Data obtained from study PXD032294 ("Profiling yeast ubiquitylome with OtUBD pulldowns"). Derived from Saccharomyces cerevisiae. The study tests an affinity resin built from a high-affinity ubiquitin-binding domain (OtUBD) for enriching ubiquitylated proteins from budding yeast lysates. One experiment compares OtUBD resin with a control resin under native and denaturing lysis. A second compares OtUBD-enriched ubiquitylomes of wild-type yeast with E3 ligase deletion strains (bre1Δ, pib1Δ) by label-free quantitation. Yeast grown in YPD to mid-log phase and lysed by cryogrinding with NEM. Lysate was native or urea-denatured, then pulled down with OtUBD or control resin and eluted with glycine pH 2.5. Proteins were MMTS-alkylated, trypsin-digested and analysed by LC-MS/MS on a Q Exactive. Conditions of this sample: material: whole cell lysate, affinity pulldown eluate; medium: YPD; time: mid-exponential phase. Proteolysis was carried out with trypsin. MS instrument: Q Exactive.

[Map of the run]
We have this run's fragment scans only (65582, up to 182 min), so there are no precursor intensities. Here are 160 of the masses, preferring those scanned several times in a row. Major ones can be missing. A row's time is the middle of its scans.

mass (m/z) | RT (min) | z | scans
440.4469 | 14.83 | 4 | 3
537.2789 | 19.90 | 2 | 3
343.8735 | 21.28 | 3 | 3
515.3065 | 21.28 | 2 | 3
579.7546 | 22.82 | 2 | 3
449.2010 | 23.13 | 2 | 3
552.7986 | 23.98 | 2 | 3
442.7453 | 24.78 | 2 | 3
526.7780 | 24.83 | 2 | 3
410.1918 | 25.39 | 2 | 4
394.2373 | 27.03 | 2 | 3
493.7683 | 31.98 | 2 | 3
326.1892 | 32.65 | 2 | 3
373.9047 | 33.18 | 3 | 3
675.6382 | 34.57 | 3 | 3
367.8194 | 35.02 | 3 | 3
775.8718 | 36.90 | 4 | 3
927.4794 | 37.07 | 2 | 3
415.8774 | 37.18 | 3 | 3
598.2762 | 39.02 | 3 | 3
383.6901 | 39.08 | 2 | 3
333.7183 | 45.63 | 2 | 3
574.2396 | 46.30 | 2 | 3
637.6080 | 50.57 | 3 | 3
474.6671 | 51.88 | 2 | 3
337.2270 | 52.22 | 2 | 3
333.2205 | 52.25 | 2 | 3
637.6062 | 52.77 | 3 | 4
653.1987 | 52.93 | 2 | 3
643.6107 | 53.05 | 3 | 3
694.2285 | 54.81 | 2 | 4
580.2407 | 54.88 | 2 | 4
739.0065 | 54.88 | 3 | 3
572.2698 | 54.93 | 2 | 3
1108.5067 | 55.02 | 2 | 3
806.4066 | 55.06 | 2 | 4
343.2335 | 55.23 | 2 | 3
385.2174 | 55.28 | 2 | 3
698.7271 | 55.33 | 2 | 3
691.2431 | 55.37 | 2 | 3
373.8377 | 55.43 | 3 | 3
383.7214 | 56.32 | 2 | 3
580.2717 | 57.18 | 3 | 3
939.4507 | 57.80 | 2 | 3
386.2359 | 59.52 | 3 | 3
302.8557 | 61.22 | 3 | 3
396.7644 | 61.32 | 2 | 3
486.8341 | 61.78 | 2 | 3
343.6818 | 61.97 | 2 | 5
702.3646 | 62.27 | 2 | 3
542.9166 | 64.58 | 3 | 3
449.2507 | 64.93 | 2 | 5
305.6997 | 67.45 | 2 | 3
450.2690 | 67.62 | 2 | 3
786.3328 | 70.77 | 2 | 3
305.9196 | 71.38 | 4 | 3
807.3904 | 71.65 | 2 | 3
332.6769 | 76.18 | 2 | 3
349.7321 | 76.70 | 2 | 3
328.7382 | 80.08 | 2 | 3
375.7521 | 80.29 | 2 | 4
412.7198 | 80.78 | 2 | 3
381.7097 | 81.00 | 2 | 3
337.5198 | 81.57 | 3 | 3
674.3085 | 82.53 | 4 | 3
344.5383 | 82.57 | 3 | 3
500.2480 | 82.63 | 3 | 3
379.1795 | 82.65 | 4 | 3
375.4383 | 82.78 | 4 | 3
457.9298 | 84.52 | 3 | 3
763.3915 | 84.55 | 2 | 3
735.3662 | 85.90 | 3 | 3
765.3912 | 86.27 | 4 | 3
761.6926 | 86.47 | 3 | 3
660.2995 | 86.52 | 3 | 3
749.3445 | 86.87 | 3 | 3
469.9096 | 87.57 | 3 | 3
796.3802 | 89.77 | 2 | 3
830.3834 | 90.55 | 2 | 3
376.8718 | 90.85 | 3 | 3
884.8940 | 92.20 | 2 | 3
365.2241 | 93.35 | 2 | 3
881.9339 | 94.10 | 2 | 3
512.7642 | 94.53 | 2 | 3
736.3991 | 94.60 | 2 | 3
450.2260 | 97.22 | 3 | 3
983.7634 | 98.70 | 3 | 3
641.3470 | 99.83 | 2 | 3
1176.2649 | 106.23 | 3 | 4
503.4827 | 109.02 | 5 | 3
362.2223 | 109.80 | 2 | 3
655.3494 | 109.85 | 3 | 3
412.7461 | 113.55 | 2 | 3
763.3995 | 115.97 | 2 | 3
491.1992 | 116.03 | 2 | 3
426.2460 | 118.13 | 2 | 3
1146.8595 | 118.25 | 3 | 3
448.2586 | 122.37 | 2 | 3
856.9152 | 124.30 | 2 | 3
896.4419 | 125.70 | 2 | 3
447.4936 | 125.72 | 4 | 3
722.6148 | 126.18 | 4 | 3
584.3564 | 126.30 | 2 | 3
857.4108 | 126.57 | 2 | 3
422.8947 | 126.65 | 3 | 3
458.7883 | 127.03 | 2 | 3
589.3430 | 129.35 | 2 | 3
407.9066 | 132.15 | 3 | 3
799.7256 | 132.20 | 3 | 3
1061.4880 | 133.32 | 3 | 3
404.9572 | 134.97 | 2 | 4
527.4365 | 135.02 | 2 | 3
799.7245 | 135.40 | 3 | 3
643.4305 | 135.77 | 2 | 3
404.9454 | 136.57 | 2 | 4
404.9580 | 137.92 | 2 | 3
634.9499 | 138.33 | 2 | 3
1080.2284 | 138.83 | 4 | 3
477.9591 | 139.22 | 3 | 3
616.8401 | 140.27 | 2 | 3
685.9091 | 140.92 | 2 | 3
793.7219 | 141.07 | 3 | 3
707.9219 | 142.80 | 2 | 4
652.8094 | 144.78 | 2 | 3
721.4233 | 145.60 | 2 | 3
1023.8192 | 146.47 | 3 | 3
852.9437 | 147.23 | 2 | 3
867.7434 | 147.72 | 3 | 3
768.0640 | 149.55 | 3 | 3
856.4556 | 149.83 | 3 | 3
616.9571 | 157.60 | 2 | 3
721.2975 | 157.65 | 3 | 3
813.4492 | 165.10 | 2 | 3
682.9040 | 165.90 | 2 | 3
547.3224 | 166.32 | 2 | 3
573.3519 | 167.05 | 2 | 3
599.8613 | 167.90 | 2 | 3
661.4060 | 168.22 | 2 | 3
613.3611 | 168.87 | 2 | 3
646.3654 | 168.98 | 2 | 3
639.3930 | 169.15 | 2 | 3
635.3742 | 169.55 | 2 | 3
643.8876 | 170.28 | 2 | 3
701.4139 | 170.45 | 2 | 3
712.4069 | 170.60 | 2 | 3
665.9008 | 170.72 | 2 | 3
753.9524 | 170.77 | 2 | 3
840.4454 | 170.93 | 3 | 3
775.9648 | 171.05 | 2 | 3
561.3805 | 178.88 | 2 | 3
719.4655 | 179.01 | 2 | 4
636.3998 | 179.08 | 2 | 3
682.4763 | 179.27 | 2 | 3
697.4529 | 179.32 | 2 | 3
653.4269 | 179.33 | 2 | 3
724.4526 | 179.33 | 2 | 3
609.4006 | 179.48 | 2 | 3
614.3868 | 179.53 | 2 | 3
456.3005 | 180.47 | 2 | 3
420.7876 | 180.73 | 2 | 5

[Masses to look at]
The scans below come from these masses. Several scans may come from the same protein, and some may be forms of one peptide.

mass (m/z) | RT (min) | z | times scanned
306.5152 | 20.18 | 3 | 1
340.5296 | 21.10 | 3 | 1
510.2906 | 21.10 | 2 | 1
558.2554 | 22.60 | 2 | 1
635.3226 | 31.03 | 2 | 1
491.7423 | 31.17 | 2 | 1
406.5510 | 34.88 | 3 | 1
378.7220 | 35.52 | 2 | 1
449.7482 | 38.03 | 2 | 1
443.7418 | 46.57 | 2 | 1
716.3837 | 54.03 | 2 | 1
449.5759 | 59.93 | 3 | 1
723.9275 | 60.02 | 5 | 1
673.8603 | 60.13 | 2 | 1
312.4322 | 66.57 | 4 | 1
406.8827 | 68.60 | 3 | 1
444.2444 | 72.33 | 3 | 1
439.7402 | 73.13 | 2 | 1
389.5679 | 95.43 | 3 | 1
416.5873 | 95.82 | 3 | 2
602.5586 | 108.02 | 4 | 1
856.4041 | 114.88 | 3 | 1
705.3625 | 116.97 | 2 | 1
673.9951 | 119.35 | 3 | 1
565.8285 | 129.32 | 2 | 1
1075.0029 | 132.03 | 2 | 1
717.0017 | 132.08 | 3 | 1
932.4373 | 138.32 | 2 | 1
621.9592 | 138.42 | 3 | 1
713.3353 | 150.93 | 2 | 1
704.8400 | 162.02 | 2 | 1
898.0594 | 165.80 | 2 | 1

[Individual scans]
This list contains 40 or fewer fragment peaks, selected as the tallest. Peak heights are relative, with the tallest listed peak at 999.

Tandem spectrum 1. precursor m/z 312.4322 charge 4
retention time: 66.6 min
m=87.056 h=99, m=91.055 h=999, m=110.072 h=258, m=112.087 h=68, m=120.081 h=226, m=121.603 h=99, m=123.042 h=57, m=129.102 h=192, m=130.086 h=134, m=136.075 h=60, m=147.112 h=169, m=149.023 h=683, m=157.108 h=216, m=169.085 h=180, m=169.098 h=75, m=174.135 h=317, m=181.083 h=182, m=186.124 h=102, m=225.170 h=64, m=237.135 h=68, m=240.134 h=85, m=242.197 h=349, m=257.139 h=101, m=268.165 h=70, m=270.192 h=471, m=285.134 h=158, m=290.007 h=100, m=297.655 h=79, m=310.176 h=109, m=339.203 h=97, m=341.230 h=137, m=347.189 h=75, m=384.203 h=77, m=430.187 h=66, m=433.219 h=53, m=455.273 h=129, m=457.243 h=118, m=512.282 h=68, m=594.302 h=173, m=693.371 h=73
Fragment assignments: 147.11 (y1+); 310.18 (y2+); 457.24 (y3+); 594.30 (y4+); 297.66 (y4++); 693.37 (y5+); 347.19 (y5++); 270.19 (b2+); 341.23 (b3+); 455.27 (b4+); 129.10 (y1-H2O+); 130.09 (y1-NH3+); 242.20 (a2+); 384.20 (internal VHF); 87.06 (N immonium); 110.07 (H immonium); 112.09 (R-NH3 immonium); 120.08 (F immonium); 136.08 (Y immonium)
Sequence: RIANVVHFYK
Confidence: very strong, 99%
Source protein: ATP synthase subunit f, mitochondrial (ATP17, Q06405)

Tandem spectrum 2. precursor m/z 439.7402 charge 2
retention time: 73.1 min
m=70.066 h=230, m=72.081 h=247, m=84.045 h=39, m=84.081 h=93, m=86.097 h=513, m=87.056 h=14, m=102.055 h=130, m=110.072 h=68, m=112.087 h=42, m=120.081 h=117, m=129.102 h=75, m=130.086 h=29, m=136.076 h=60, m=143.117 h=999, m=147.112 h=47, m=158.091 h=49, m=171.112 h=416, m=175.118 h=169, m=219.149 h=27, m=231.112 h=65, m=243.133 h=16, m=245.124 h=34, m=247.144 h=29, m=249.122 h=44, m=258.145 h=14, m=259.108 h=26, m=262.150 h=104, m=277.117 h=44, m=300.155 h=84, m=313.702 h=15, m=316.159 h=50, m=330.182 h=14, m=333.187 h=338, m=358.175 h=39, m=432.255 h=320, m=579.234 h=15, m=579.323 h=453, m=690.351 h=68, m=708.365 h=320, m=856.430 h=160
Fragment assignments: 175.12 (y1+); 262.15 (y2+); 333.19 (y3+); 432.26 (y4+); 579.32 (y5+); 708.37 (y6+); 171.11 (b2+); 300.16 (b3+); 158.09 (y1-NH3+); 245.12 (y2-NH3+); 316.16 (y3-NH3+); 690.35 (y6-H2O+); 143.12 (a2+); 219.15 (internal FV-CO); 243.13 (internal LE); 247.14 (internal FV); 249.12 (internal EF-CO); 258.15 (internal VAS); 259.11 (internal EF-H2O); 277.12 (internal EF); 72.08 (V immonium); 84.05 (E-H2O immonium); 86.10 (L/I immonium); 102.06 (E immonium); 112.09 (R-NH3 immonium); 120.08 (F immonium)
Sequence: GLEFVASR
Confidence: very strong, 99%
Source protein: Malate dehydrogenase, cytoplasmic (MDH2, P22133)

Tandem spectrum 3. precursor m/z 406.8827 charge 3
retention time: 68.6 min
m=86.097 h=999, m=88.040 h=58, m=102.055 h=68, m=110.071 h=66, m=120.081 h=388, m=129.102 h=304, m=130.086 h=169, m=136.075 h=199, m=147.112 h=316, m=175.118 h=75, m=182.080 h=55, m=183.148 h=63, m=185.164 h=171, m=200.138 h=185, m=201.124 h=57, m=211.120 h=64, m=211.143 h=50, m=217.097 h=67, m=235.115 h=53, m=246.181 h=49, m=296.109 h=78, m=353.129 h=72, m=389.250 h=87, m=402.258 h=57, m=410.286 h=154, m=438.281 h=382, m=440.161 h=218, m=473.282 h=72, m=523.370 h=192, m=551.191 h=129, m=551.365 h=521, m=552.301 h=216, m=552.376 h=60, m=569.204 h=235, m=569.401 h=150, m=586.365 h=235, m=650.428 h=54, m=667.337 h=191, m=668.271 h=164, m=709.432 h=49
Fragment assignments: 147.11 (y1+); 296.11 (y2+); 353.13 (y3+); 440.16 (y4+); 569.20 (y5+); 668.27 (y6+); 438.28 (b4+); 551.37 (b5+); 650.43 (b6+); 129.10 (y1-H2O+); 130.09 (y1-NH3+); 551.19 (y5-H2O+); 211.12 (b2-NH3+); 410.29 (a4+); 523.37 (a5+); 183.15 (internal PI-CO); 211.14 (internal PI); 86.10 (L/I immonium); 102.06 (E immonium)
Sequence: ARPILVESGC[Methylthio]K
Confidence: very strong, 99%
Source protein: Sphingoid long chain base kinase 4 (LCB4, Q12246)

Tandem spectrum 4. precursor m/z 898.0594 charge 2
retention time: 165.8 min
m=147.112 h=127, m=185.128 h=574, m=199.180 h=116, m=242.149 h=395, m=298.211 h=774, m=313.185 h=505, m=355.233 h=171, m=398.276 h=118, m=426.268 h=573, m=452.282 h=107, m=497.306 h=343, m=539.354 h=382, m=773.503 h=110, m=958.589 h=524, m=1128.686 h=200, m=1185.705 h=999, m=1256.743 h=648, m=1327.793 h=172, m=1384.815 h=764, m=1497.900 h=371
Fragment assignments: 147.11 (y1+); 773.50 (y7+); 958.59 (y9+); 1128.69 (y11+); 1185.71 (y12+); 1256.74 (y13+); 1327.79 (y14+); 1384.82 (y15+); 1497.90 (y16+); 185.13 (b2+); 298.21 (b3+); 539.35 (b6+); 242.15 (internal LGA); 313.19 (internal LGAA); 355.23 (internal AILG)
Sequence: IAILGAAGGIGQSLSLLLK
Confidence: very strong, 99%
Source protein: Malate dehydrogenase, cytoplasmic (MDH2, P22133)

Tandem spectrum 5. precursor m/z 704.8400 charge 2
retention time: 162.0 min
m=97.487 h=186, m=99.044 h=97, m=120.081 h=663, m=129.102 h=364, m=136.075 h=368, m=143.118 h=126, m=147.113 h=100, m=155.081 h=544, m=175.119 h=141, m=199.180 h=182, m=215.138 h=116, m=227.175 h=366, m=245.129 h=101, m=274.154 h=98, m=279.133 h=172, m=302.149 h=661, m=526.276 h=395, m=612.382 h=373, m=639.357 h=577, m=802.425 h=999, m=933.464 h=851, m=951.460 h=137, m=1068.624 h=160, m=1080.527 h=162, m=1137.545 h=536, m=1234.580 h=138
Fragment assignments: 175.12 (y1+); 526.28 (y4+); 639.36 (y5+); 802.43 (y6+); 933.46 (y7+); 1080.53 (y8+); 1137.55 (y9+); 1234.58 (b11+); 155.08 (internal PG); 302.15 (internal PGF); 120.08 (F immonium); 136.08 (Y immonium)
Sequence: SSPGFMYLFFGR
Confidence: very strong, 99%
Source protein: Sterol esterase TGL1 (TGL1, P34163)

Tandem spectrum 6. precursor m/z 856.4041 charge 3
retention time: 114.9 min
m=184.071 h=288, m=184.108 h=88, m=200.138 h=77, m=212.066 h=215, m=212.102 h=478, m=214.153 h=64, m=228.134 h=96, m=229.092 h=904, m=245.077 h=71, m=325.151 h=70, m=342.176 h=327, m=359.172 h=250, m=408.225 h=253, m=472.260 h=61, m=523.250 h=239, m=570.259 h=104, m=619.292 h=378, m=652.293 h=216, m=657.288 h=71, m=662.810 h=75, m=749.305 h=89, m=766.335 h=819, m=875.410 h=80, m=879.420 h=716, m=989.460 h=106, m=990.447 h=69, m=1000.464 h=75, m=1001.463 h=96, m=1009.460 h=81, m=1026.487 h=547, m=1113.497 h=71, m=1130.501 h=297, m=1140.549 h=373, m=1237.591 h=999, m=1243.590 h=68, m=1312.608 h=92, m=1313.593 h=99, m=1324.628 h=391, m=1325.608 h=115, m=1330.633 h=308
Fragment assignments: 408.23 (y3+); 523.25 (y4+); 652.29 (y5+); 766.34 (y6+); 879.42 (y7+); 1026.49 (y8+); 1237.59 (y10+); 619.29 (y10++); 1324.63 (y11+); 662.81 (y11++); 229.09 (b2+); 342.18 (b3+); 570.26 (b5+); 657.29 (b6+); 1001.46 (b9+); 1130.50 (b10+); 1243.59 (b11+); 1330.63 (b12+); 749.31 (y6-NH3+); 1009.46 (y8-NH3+); 212.07 (b2-NH3+); 325.15 (b3-NH3+); 1312.61 (b12-H2O+); 1313.59 (b12-NH3+); 184.11 (internal PN-CO); 200.14 (internal NI-CO); 212.10 (internal PN); 228.13 (internal NI); 245.08 (internal DE); 359.17 (internal PNF)
Sequence: NNINNSTKDELSPNFLNEDNFK
Confidence: very strong, 99%
Source protein: Sphingoid long chain base kinase 4 (LCB4, Q12246)

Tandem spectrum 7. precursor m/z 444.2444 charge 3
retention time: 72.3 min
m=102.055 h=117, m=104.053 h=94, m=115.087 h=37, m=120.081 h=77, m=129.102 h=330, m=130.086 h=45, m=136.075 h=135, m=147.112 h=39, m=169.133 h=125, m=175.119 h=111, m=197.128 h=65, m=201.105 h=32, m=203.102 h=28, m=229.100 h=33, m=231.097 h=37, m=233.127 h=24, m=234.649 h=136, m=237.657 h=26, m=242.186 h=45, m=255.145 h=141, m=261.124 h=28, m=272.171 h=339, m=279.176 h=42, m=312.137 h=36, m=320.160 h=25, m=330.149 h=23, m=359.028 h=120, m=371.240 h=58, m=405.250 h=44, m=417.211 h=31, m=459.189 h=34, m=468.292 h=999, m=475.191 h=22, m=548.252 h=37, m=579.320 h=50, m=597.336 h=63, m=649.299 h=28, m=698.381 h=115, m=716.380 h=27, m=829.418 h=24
Fragment assignments: 175.12 (y1+); 272.17 (y2+); 371.24 (y3+); 468.29 (y4+); 234.65 (y4++); 597.34 (y5+); 698.38 (y6+); 829.42 (y7+); 242.19 (b2+); 405.25 (b3+); 255.15 (y2-NH3+); 579.32 (y5-H2O+); 716.38 (b6-H2O+); 169.13 (internal PV-CO); 197.13 (internal PV); 201.11 (internal PM-CO); 203.10 (internal TE-CO); 229.10 (internal PM); 231.10 (internal TE); 233.13 (internal YP-CO); 261.12 (internal YP); 312.14 (internal PMT-H2O); 330.15 (internal PMT); 459.19 (internal PMTE); 102.06 (E immonium); 104.05 (M immonium); 136.08 (Y immonium)
Sequence: LKYPMTEPVPR
Confidence: very strong, 99%
Source protein: Sphingoid long chain base kinase 4 (LCB4, Q12246)

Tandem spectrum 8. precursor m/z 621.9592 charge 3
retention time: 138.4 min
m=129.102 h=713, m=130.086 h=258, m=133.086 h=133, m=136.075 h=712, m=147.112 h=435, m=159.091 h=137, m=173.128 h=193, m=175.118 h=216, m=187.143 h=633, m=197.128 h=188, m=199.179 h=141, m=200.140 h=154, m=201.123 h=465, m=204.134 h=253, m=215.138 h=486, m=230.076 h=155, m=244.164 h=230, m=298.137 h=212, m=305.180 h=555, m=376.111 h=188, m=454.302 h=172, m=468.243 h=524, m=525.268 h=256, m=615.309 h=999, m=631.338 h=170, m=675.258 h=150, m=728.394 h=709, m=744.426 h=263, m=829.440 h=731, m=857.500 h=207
Fragment assignments: 147.11 (y1+); 204.13 (y2+); 305.18 (y3+); 468.24 (y4+); 615.31 (y5+); 728.39 (y6+); 829.44 (y7+); 129.10 (y1-H2O+); 130.09 (y1-NH3+); 675.26 (b6-H2O+); 187.14 (internal LT-CO); 197.13 (internal LT-H2O); 215.14 (internal LT); 230.08 (internal DN); 525.27 (internal TIFY); 136.08 (Y immonium)
Sequence: M[Oxidation]DSELTDNLTIFYTGK
Confidence: strong, 90%
Source protein: Sphingoid long chain base kinase 4 (LCB4, Q12246)

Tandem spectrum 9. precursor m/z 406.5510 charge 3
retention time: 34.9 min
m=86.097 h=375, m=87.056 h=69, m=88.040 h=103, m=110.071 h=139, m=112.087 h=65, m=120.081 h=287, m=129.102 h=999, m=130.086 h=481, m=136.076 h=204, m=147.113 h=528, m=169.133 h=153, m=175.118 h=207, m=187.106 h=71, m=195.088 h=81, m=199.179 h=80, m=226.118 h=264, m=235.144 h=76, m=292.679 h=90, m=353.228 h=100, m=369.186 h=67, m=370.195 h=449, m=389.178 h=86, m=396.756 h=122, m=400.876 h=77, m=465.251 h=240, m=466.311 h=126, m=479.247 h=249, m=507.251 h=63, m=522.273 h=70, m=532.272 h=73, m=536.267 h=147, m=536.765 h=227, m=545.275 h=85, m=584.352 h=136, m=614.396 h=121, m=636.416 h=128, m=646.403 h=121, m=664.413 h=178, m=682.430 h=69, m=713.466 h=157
Fragment assignments: 147.11 (y1+); 369.19 (b3+); 370.20 (b6++); 479.25 (b8++); 536.27 (b9++); 129.10 (y1-H2O+); 130.09 (y1-NH3+); 400.88 (precursor-NH3+++); 87.06 (N immonium); 88.04 (D immonium); 112.09 (R-NH3 immonium); 120.08 (F immonium)
Sequence: RPDRVDAFNK
Confidence: strong, 90%
Source protein: Sphingoid long chain base kinase 4 (LCB4, Q12246)

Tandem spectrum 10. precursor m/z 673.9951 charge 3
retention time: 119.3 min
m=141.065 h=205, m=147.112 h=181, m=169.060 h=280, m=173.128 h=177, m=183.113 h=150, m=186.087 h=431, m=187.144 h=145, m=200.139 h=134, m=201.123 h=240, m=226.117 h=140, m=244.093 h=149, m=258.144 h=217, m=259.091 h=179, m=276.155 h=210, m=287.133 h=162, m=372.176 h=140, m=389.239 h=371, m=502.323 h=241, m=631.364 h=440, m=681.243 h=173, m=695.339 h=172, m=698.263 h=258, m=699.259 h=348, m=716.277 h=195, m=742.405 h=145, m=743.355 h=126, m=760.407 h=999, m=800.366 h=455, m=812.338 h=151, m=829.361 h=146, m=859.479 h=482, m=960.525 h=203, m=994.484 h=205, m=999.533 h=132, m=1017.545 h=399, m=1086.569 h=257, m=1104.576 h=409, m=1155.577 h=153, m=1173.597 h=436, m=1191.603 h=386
Fragment assignments: 147.11 (y1+); 276.16 (y2+); 389.24 (y3+); 502.32 (y4+); 631.36 (y5+); 760.41 (y6+); 859.48 (y7+); 960.53 (y8+); 1017.55 (y9+); 1104.58 (y10+); 1191.60 (y11+); 186.09 (b2+); 287.13 (b3+); 716.28 (b7+); 829.36 (b8+); 258.14 (y2-H2O+); 999.53 (y9-H2O+); 1086.57 (y10-H2O+); 1173.60 (y11-H2O+); 169.06 (b2-NH3+); 699.26 (b7-NH3+); 812.34 (b8-NH3+); 173.13 (internal IS-CO); 183.11 (internal IS-H2O); 201.12 (internal IS); 244.09 (internal EN); 259.09 (internal EE); 372.18 (internal EEI)
Sequence: ANTGEENISSGTVEEILEK
Confidence: very strong, 99%
Source protein: Sphingoid long chain base kinase 4 (LCB4, Q12246)

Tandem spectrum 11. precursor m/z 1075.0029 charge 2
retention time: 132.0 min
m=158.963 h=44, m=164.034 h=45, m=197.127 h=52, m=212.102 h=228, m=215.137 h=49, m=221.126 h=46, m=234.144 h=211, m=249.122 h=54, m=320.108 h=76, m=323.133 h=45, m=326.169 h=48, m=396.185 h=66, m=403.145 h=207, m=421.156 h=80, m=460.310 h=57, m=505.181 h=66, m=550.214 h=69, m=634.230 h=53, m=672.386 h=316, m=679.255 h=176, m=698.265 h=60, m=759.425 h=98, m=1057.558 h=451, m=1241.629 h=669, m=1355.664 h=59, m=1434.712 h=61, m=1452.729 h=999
Fragment assignments: 234.14 (y2+); 460.31 (y4+); 672.39 (y6+); 759.43 (y7+); 1057.56 (y10+); 1241.63 (y12+); 1355.66 (y13+); 1452.73 (y14+); 320.11 (b3+); 421.16 (b4+); 1434.71 (y14-H2O+); 403.15 (b4-H2O+); 550.21 (b5-H2O+); 679.26 (b6-H2O+); 197.13 (internal LT-H2O); 212.10 (internal PN); 215.14 (internal LT); 221.13 (internal TF-CO); 249.12 (internal TF); 326.17 (internal PDL); 396.19 (internal PNPS)
Sequence: GC[Methylthio]LTFEPNPSPNSSPDLLSK
Confidence: very strong, 99%
Source protein: Sphingoid long chain base kinase 4 (LCB4, Q12246)

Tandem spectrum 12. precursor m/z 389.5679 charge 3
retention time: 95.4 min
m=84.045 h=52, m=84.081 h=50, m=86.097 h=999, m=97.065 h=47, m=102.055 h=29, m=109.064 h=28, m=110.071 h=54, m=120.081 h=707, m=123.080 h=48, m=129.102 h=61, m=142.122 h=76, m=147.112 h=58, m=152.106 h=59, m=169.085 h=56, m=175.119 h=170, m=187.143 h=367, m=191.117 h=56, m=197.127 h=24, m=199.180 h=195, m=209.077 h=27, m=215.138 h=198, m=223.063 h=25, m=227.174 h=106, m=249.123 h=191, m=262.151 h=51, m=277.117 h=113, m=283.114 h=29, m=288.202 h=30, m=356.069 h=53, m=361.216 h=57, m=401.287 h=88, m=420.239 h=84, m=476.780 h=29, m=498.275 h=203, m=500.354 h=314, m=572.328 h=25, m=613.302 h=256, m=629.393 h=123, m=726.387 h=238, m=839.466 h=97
Fragment assignments: 175.12 (y1+); 262.15 (y2+); 361.22 (y3+); 498.28 (y4+); 613.30 (y5+); 726.39 (y6+); 839.47 (y7+); 420.24 (y7++); 476.78 (y8++); 215.14 (b2+); 197.13 (b2-H2O+); 187.14 (a2+); 199.18 (internal LL-CO); 227.17 (internal LL); 86.10 (L/I immonium); 110.07 (H immonium)
Sequence: LTLLIDHVSR
Confidence: very strong, 99%
Source protein: Sphingoid long chain base kinase 4 (LCB4, Q12246)

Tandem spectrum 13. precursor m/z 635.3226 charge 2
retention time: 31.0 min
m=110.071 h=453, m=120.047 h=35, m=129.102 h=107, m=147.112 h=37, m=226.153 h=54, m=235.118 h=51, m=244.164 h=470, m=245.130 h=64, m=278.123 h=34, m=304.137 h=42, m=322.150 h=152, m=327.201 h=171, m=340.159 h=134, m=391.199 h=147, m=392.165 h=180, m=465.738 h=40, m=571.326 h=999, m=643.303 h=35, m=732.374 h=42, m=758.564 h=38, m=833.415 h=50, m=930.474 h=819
Fragment assignments: 732.37 (y6+); 833.42 (y7+); 930.47 (y8+); 465.74 (y8++); 340.16 (b3+); 322.15 (b3-H2O+); 235.12 (internal HP); 110.07 (H immonium)
Sequence: TTHPTHGLSYR
Confidence: strong, 90%
Source protein: Sterol esterase TGL1 (TGL1, P34163)

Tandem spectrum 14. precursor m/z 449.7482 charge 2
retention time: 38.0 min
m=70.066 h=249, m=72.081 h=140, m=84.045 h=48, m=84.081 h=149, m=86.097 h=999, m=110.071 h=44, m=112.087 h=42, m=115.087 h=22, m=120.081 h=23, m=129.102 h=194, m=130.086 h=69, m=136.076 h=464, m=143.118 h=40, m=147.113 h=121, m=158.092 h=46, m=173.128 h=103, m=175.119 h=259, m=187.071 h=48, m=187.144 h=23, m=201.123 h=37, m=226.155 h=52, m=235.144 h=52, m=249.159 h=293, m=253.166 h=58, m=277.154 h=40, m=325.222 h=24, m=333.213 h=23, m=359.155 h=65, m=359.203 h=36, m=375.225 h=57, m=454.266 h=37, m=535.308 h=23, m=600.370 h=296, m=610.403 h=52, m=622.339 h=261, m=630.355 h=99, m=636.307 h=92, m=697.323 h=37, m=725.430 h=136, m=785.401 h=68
Fragment assignments: 147.11 (y1+); 333.21 (y3+); 535.31 (y5+); 622.34 (y6+); 785.40 (y7+); 277.15 (b2+); 129.10 (y1-H2O+); 130.09 (y1-NH3+); 249.16 (a2+); 72.08 (V immonium); 84.08 (K-NH3 immonium); 86.10 (L/I immonium); 136.08 (Y immonium)
Sequence: LYSTTSVK
Confidence: very strong, 99%
Source protein: Sterol esterase TGL1 (TGL1, P34163)

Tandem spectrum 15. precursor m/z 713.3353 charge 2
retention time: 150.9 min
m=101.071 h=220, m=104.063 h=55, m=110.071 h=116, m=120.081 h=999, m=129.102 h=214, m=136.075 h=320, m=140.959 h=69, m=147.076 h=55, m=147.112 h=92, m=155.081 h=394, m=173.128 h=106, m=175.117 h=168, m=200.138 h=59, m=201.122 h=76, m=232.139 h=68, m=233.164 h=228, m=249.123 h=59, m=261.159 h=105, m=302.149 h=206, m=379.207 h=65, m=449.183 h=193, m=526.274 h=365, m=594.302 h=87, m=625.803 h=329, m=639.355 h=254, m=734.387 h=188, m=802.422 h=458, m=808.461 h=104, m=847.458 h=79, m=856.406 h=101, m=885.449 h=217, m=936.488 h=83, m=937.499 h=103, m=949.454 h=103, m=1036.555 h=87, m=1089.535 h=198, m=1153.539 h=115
Fragment assignments: 175.12 (y1+); 232.14 (y2+); 379.21 (y3+); 526.27 (y4+); 639.36 (y5+); 802.42 (y6+); 949.45 (y7+); 1153.54 (y9+); 625.80 (y10++); 147.08 (a2+); 155.08 (internal PG); 233.16 (internal LF-CO); 261.16 (internal LF); 302.15 (internal PGF); 449.18 (internal PGFM[Oxidation]); 120.08 (F immonium); 136.08 (Y immonium)
Sequence: SSPGFM[Oxidation]YLFFGR as its M+1 isotope
Confidence: very strong, 99%
Source protein: Sterol esterase TGL1 (TGL1, P34163)

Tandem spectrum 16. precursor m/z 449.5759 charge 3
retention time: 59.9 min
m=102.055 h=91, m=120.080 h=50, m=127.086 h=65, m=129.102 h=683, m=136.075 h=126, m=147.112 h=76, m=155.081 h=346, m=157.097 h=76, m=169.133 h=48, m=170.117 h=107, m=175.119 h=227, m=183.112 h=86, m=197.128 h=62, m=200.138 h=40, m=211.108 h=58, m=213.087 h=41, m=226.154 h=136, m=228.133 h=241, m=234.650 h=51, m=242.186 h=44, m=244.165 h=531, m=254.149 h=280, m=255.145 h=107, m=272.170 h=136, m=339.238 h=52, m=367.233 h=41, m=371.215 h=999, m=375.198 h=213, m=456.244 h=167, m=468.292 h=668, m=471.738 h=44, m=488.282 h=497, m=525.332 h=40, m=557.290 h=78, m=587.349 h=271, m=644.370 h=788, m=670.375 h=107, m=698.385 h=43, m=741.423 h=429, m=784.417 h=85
Compared with scan 7, the neutral mass is about 15.99 Da heavier. The peaks in common include scan 7's b2+, y1+, y2+, y4+, y4++ and y6+.
Fragment assignments: 175.12 (y1+); 272.17 (y2+); 468.29 (y4+); 234.65 (y4++); 698.39 (y6+); 471.74 (y8++); 242.19 (b2+); 255.15 (y2-NH3+); 102.06 (E immonium); 136.08 (Y immonium)
Sequence: LKYPM[Oxidation]TEPVPR
Confidence: very strong, 99%
Source protein: Sphingoid long chain base kinase 4 (LCB4, Q12246)

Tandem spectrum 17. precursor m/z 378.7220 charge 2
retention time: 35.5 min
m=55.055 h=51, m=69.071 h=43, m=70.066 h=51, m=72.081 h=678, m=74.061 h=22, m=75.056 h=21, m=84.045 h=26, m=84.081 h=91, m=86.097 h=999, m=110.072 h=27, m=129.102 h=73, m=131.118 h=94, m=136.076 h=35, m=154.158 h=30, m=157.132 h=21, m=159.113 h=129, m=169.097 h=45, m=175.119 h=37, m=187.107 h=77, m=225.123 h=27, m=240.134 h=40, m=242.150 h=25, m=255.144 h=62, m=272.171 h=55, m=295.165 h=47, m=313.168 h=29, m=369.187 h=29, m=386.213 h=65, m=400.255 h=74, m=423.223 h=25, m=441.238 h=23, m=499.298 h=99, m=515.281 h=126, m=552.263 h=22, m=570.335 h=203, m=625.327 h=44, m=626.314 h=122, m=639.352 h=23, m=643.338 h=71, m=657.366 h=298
Fragment assignments: 175.12 (y1+); 272.17 (y2+); 386.21 (y3+); 499.30 (y4+); 570.34 (y5+); 657.37 (y6+); 187.11 (b2+); 255.14 (y2-NH3+); 369.19 (y3-NH3+); 639.35 (y6-H2O+); 169.10 (b2-H2O+); 240.13 (b3-H2O+); 159.11 (a2+); 70.07 (P immonium); 72.08 (V immonium); 86.10 (L/I immonium)
Sequence: VSALNPR
Confidence: very strong, 99%
Source protein: Delta(14)-sterol reductase ERG24 (ERG24, P32462)

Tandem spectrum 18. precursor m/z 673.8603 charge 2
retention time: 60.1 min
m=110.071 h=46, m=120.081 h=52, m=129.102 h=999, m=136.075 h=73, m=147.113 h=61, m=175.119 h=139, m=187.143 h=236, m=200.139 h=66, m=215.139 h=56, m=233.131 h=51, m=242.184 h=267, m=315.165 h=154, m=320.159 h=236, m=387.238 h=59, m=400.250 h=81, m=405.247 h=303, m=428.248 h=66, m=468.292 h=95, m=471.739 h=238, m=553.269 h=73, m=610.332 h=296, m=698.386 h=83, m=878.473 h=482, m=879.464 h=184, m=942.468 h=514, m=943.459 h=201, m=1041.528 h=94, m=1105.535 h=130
Same neutral mass as scan 16, in a different charge state and at about the same time. Recurring here: scan 16's b2+, y1+, y4+, y6+ and y8++.
Fragment assignments: 175.12 (y1+); 468.29 (y4+); 698.39 (y6+); 942.47 (y8+); 471.74 (y8++); 1105.54 (y9+); 553.27 (y9++); 242.18 (b2+); 405.25 (b3+); 878.47 (y8-CH4SO+); 1041.53 (y9-CH4SO+); 387.24 (b3-H2O+); 136.08 (Y immonium)
Sequence: LKYPM[Oxidation]TEPVPR
Confidence: very strong, 99%
Source protein: Sphingoid long chain base kinase 4 (LCB4, Q12246)

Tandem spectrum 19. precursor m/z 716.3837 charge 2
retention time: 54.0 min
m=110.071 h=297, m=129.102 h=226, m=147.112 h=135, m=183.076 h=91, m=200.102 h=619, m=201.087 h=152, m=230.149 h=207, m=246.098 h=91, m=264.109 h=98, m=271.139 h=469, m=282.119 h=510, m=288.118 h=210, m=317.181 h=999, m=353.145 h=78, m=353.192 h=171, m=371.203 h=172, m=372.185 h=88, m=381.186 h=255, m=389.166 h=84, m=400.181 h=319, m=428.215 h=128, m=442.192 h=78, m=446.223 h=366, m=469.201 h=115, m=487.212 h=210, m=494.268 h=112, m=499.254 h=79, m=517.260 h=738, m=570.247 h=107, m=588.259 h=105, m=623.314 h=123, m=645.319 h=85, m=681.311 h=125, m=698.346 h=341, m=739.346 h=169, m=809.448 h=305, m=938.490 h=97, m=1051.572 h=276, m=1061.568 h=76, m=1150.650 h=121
Fragment assignments: 147.11 (y1+); 371.20 (y3+); 809.45 (y7+); 938.49 (y8+); 1051.57 (y9+); 1150.65 (y10+); 282.12 (b3+); 381.19 (b4+); 494.27 (b5+); 623.31 (b6+); 1061.57 (b10+); 129.10 (y1-H2O+); 353.19 (y3-H2O+); 264.11 (b3-H2O+); 110.07 (H immonium)
Sequence: GSHVLEPEVIHSK
Confidence: very strong, 99%
Source protein: Sphingoid long chain base kinase 4 (LCB4, Q12246)

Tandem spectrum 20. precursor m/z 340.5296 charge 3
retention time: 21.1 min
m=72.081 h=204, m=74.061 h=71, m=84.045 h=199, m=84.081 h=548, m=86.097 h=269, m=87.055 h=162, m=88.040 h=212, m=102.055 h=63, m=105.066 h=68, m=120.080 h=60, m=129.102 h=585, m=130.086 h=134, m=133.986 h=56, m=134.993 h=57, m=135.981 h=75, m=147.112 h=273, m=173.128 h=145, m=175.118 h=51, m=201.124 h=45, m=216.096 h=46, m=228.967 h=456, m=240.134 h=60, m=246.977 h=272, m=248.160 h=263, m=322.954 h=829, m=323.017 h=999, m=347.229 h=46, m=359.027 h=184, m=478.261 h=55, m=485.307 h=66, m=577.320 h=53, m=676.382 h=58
Fragment assignments: 147.11 (y1+); 74.06 (y1++); 248.16 (y2+); 347.23 (y3+); 577.32 (y5+); 676.38 (y6+); 216.10 (b2+); 129.10 (y1-H2O+); 130.09 (y1-NH3+); 72.08 (V immonium); 84.05 (E-H2O immonium); 84.08 (K-NH3 immonium); 102.06 (E immonium)
Sequence: SQKVETVTK
Confidence: very strong, 99%
Source protein: Pyruvate carboxylase 1 (PYC1, P11154)

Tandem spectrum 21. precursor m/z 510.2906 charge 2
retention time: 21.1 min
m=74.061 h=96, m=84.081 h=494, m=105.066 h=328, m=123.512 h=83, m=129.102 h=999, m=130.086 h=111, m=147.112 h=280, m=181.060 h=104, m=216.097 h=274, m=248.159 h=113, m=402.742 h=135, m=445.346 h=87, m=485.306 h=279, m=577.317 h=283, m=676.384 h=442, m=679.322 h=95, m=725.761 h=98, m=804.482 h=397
The same neutral mass as scan 20, at another charge and at about the same time. Recurring here: scan 20's b2+, y1+, y2+, y5+ and y6+.
Fragment assignments: 147.11 (y1+); 248.16 (y2+); 577.32 (y5+); 676.38 (y6+); 804.48 (y7+); 402.74 (y7++); 216.10 (b2+); 129.10 (y1-H2O+); 130.09 (y1-NH3+); 74.06 (T immonium); 84.08 (K-NH3 immonium)
Sequence: SQKVETVTK
Confidence: very strong, 99%
Source protein: Pyruvate carboxylase 1 (PYC1, P11154)

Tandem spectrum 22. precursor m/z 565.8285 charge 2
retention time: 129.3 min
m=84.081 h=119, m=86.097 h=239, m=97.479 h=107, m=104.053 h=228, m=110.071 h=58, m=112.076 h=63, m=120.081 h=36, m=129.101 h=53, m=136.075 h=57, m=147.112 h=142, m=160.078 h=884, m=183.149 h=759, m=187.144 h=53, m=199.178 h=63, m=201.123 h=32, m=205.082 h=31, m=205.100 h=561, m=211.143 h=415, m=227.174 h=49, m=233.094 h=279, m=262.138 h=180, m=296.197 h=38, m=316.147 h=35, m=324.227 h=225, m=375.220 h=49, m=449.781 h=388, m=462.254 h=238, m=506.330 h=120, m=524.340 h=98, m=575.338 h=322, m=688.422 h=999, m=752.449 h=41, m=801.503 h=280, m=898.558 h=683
Fragment assignments: 147.11 (y1+); 262.14 (y2+); 375.22 (y3+); 462.25 (y4+); 575.34 (y5+); 688.42 (y6+); 801.50 (y7+); 898.56 (y8+); 449.78 (y8++); 233.09 (b2+); 129.10 (y1-H2O+); 205.10 (a2+); 183.15 (internal PI-CO); 199.18 (internal IL-CO); 201.12 (internal LS); 211.14 (internal PI); 227.17 (internal IL); 316.15 (internal SLD); 324.23 (internal PIL); 524.34 (internal PILLS); 84.08 (K-NH3 immonium); 86.10 (L/I immonium); 104.05 (M immonium)
Sequence: MTPILLSLDK
Confidence: very strong, 99%
Source protein: Sphingoid long chain base kinase 4 (LCB4, Q12246)

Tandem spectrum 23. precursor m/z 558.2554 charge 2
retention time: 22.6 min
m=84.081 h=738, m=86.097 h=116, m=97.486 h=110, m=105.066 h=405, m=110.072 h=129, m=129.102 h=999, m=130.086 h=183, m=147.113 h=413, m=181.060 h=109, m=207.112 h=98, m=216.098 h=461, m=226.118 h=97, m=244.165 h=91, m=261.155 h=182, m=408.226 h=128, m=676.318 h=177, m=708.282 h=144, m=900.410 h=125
Fragment assignments: 147.11 (y1+); 261.16 (y2+); 408.23 (y3+); 676.32 (y5+); 900.41 (y7+); 216.10 (b2+); 708.28 (b6+); 129.10 (y1-H2O+); 130.09 (y1-NH3+); 84.08 (K-NH3 immonium); 110.07 (H immonium)
Sequence: SQSHHMFNK
Confidence: very strong, 99%
Source protein: Sphingoid long chain base kinase 4 (LCB4, Q12246)

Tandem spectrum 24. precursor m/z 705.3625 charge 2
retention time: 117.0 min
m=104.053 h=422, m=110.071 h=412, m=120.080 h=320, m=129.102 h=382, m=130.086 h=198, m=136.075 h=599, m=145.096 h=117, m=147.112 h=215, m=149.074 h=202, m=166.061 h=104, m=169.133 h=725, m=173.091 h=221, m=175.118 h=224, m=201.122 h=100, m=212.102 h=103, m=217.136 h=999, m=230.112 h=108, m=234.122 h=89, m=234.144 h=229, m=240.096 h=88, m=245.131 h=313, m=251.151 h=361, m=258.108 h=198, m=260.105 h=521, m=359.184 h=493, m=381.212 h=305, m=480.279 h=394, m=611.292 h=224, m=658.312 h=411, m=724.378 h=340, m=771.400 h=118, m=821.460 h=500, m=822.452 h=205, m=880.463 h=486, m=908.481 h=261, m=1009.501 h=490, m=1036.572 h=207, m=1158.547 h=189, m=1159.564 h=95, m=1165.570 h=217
Fragment assignments: 147.11 (y1+); 234.14 (y2+); 381.21 (y3+); 480.28 (y4+); 821.46 (y7+); 908.48 (y8+); 245.13 (b2+); 129.10 (y1-H2O+); 130.09 (y1-NH3+); 217.14 (a2+); 104.05 (M immonium); 120.08 (F immonium)
Sequence: IMEQSPMIVFSK
Confidence: very strong, 99%
Source protein: Monothiol glutaredoxin-7 (GRX7, P38068)

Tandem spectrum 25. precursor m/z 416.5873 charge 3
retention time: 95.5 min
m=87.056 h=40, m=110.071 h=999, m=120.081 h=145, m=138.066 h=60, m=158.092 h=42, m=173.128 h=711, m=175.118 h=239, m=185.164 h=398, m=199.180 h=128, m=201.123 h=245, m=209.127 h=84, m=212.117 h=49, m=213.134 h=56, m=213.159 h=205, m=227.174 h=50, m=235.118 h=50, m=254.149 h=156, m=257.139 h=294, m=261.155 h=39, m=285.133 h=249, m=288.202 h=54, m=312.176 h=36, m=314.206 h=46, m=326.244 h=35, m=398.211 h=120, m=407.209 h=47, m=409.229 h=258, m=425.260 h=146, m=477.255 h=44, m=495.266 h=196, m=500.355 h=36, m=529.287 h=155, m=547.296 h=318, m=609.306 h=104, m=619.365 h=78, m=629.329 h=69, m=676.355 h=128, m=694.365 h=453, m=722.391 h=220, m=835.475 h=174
Fragment assignments: 261.16 (y3+); 398.21 (y4+); 495.27 (y5+); 609.31 (y6+); 722.39 (y7+); 835.48 (y8+); 201.12 (b2+); 314.21 (b3+); 173.13 (a2+); 185.16 (internal LV-CO); 199.18 (internal IL-CO); 213.16 (internal LV); 227.17 (internal IL); 235.12 (internal PH); 326.24 (internal ILV); 87.06 (N immonium); 110.07 (H immonium)
Sequence: SILVIINPHGGK
Confidence: very strong, 99%
Source protein: Sphingoid long chain base kinase 4 (LCB4, Q12246)

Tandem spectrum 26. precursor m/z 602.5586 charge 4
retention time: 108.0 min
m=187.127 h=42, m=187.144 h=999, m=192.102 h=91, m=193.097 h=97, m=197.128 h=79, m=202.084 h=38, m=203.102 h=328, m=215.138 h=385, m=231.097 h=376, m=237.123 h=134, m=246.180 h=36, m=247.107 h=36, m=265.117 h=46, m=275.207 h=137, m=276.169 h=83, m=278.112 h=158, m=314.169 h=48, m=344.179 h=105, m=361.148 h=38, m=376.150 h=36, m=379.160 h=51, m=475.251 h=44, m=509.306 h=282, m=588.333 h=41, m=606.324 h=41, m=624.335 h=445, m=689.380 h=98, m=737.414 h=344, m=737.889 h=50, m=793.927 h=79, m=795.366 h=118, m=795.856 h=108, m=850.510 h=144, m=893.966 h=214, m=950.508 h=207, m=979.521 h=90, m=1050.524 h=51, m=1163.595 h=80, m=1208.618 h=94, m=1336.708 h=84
Fragment assignments: 275.21 (y2+); 509.31 (y4+); 624.34 (y5+); 737.41 (y6+); 1208.62 (y10+); 1336.71 (y11+); 793.93 (y13++); 893.97 (y15++); 950.51 (y16++); 278.11 (b3+); 379.16 (b4+); 606.32 (y5-H2O+); 361.15 (b4-H2O+); 314.17 (internal EIA); 344.18 (internal TEI)
Sequence: GGYTEIAELHKNDELLDSFKK
Confidence: very strong, 99%
Source protein: Monothiol glutaredoxin-7 (GRX7, P38068)

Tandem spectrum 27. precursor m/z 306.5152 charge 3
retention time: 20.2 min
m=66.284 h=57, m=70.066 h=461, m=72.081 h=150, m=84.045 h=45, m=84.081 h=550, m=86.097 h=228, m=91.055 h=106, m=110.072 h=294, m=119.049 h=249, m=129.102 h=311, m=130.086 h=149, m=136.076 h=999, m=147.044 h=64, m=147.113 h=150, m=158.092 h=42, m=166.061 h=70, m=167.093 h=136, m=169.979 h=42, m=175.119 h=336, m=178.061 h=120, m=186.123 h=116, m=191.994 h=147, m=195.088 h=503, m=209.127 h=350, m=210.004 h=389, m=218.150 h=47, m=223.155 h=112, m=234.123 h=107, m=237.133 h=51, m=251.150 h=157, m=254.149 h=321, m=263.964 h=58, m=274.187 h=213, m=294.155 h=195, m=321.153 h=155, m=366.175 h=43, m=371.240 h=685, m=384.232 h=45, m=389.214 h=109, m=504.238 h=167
Fragment assignments: 175.12 (y1+); 209.13 (y3++); 251.15 (b2+); 158.09 (y1-NH3+); 223.16 (a2+); 84.05 (E-H2O immonium); 86.10 (L/I immonium); 110.07 (H immonium)
Sequence: HLLHLER
Confidence: moderate, 70%
Alternative assignments: other, very weak, 30%
Source protein: Uncharacterized protein SLP1 (SLP1, Q12232), if the peptide is right

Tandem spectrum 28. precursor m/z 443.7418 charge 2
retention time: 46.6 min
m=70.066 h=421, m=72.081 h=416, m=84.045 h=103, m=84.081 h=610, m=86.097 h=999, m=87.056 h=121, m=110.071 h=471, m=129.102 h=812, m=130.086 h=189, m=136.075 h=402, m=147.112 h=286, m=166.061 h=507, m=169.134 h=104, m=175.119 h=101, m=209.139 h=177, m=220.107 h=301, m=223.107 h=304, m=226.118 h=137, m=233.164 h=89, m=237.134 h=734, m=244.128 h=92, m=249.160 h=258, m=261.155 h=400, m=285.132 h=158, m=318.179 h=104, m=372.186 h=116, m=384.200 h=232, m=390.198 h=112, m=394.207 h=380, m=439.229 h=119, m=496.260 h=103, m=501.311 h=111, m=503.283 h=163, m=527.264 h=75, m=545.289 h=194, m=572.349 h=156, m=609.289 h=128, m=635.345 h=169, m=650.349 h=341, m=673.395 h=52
Fragment assignments: 147.11 (y1+); 261.16 (y2+); 390.20 (y3+); 503.28 (y4+); 650.35 (y5+); 394.21 (y6++); 237.13 (b2+); 384.20 (b3+); 129.10 (y1-H2O+); 130.09 (y1-NH3+); 244.13 (y2-NH3+); 372.19 (y3-H2O+); 209.14 (a2+); 285.13 (internal HF); 72.08 (V immonium); 84.05 (E-H2O immonium); 84.08 (K-NH3 immonium); 86.10 (L/I immonium); 87.06 (N immonium); 110.07 (H immonium)
Sequence: VHFLENK
Confidence: very strong, 99%
Source protein: Sphingoid long chain base kinase 4 (LCB4, Q12246)

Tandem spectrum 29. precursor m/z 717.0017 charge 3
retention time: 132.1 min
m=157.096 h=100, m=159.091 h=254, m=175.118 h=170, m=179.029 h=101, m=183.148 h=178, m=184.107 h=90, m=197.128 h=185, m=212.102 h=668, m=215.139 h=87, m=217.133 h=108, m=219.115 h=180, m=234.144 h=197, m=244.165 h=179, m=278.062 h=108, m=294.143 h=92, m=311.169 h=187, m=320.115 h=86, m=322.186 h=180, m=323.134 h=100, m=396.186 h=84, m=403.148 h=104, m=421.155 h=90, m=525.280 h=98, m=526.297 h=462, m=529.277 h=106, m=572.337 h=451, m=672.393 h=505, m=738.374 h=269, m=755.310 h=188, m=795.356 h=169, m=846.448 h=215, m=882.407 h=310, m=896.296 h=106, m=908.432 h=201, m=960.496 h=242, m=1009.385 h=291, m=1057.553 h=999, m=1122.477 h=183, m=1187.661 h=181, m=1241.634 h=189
Same neutral mass as scan 11, at another charge and at about the same time. Shared peaks include scan 11's b4+, y2+, y6+, y10+ and y12+.
Fragment assignments: 234.14 (y2+); 672.39 (y6+); 846.45 (y8+); 960.50 (y9+); 1057.55 (y10+); 529.28 (y10++); 1241.63 (y12+); 421.16 (b4+); 403.15 (b4-H2O+); 179.03 (a2+); 396.19 (internal PNPS)
Sequence: GC[Methylthio]LTFEPNPSPNSSPDLLSK
Confidence: strong, 90%
Source protein: Sphingoid long chain base kinase 4 (LCB4, Q12246)

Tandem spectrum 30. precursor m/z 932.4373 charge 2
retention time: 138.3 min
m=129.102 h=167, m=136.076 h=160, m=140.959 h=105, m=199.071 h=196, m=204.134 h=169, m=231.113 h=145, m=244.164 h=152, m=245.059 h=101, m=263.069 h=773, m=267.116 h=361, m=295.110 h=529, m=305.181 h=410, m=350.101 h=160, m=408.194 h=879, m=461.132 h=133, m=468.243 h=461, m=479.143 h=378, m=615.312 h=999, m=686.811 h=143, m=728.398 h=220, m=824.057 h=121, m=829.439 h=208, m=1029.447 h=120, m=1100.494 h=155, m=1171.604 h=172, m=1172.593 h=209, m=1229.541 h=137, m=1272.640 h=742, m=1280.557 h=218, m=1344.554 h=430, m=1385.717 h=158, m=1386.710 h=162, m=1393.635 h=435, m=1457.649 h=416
Same neutral mass as scan 8, in a different charge state and at about the same time. Shared peaks include scan 8's y2+, y3+, y4+, y5+, y6+ and y7+.
Fragment assignments: 204.13 (y2+); 305.18 (y3+); 468.24 (y4+); 615.31 (y5+); 728.40 (y6+); 829.44 (y7+); 1171.60 (y10+); 1272.64 (y11+); 1385.72 (y12+); 263.07 (b2+); 350.10 (b3+); 479.14 (b4+); 129.10 (y1-H2O+); 199.07 (b2-CH4SO+); 245.06 (b2-H2O+); 461.13 (b4-H2O+); 136.08 (Y immonium); 1386.71 (y12+ M+1)
Sequence: M[Oxidation]DSELTDNLTIFYTGK
Confidence: very strong, 99%
Source protein: Sphingoid long chain base kinase 4 (LCB4, Q12246)

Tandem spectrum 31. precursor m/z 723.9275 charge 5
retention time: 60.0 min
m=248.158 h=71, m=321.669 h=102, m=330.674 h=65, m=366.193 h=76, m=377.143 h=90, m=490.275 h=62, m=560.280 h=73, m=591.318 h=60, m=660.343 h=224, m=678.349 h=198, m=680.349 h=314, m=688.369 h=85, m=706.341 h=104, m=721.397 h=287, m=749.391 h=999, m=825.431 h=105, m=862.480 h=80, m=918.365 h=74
Fragment assignments: 560.28 (y4+); 688.37 (y5+); 825.43 (y6+); 706.34 (y11++); 490.28 (b4+); 591.32 (b5+); 678.35 (b6+); 749.39 (b7+); 862.48 (b8+); 660.34 (b6-H2O+); 330.67 (b6-H2O++); 366.19 (b7-H2O++); 721.40 (a7+)
Sequence: RVFSTSAIDEDNENEHQDDTEDQIHKEQQR as its M+2 isotope
Confidence: strong, 85%
Alternative assignments: other, very weak, 15%
Source protein: Sterol esterase TGL1 (TGL1, P34163)

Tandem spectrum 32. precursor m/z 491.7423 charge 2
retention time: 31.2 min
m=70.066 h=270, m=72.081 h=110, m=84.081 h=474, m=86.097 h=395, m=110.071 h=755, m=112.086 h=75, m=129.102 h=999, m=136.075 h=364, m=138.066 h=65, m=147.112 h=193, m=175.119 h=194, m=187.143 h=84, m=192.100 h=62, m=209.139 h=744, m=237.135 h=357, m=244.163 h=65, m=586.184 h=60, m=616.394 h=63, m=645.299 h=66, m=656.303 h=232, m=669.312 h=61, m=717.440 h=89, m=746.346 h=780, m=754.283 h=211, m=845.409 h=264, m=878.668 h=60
Fragment assignments: 175.12 (y1+); 746.35 (y6+); 845.41 (y7+); 237.14 (b2+); 645.30 (b6+); 209.14 (a2+); 72.08 (V immonium); 110.07 (H immonium); 112.09 (R-NH3 immonium); 136.08 (Y immonium)
Sequence: HVTSYGYR
Confidence: very strong, 99%
Source protein: Uncharacterized protein YIL161W (YIL161W, P40449)

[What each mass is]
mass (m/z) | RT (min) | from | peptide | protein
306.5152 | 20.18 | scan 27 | HLLHLER (uncertain) | SLP1, if the peptide is right
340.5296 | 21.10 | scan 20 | SQKVETVTK | PYC1
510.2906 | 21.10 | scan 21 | SQKVETVTK | PYC1
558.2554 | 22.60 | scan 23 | SQSHHMFNK | LCB4
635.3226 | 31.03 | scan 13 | TTHPTHGLSYR | TGL1
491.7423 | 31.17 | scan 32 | HVTSYGYR | YIL161W
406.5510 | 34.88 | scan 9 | RPDRVDAFNK | LCB4
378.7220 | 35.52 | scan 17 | VSALNPR | ERG24
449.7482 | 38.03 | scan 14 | LYSTTSVK | TGL1
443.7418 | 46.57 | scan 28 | VHFLENK | LCB4
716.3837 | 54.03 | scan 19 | GSHVLEPEVIHSK | LCB4
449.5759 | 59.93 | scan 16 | LKYPM[Oxidation]TEPVPR | LCB4
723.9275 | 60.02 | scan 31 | RVFSTSAIDEDNENEHQDDTEDQIHKEQQR as its M+2 isotope | TGL1
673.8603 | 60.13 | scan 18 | LKYPM[Oxidation]TEPVPR | LCB4
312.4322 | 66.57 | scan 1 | RIANVVHFYK | ATP17
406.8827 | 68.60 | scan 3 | ARPILVESGC[Methylthio]K | LCB4
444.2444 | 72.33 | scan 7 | LKYPMTEPVPR | LCB4
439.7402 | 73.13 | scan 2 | GLEFVASR | MDH2
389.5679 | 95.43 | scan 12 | LTLLIDHVSR | LCB4
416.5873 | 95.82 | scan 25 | SILVIINPHGGK | LCB4
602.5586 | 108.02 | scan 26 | GGYTEIAELHKNDELLDSFKK | GRX7
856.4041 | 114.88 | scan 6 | NNINNSTKDELSPNFLNEDNFK | LCB4
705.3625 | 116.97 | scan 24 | IMEQSPMIVFSK | GRX7
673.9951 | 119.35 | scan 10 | ANTGEENISSGTVEEILEK | LCB4
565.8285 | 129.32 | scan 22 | MTPILLSLDK | LCB4
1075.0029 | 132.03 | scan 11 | GC[Methylthio]LTFEPNPSPNSSPDLLSK | LCB4
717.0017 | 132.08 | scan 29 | GC[Methylthio]LTFEPNPSPNSSPDLLSK | LCB4
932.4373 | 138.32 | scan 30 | M[Oxidation]DSELTDNLTIFYTGK | LCB4
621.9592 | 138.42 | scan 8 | M[Oxidation]DSELTDNLTIFYTGK | LCB4
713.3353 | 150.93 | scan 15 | SSPGFM[Oxidation]YLFFGR as its M+1 isotope | TGL1
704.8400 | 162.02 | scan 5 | SSPGFMYLFFGR | TGL1
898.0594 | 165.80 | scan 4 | IAILGAAGGIGQSLSLLLK | MDH2

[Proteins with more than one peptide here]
- Scans 2 and 4: 2 peptides of Malate dehydrogenase, cytoplasmic (MDH2, P22133). These scans cover residues 16-34 and 366-373 of its 377 residues.
- Scans 3, 6, 7, 8, 9, 10, 11, 12, 16, 18, 19, 22, 23, 25, 28, 29 and 30: 13 peptides of Sphingoid long chain base kinase 4 (LCB4, Q12246). These scans cover residues 20-28, 187-196, 200-218, 228-239, 250-260, 306-315, 431-437, 442-494, 499-514 and 549-571 of its 624 residues.
- Scans 5, 13, 14, 15 and 31: 4 peptides of Sterol esterase TGL1 (TGL1, P34163). These scans cover residues 247-258, 308-315, 449-459 and 489-518 of its 548 residues.
- Scans 24 and 26: 2 peptides of Monothiol glutaredoxin-7 (GRX7, P38068). These scans cover residues 94-105 and 166-186 of its 203 residues.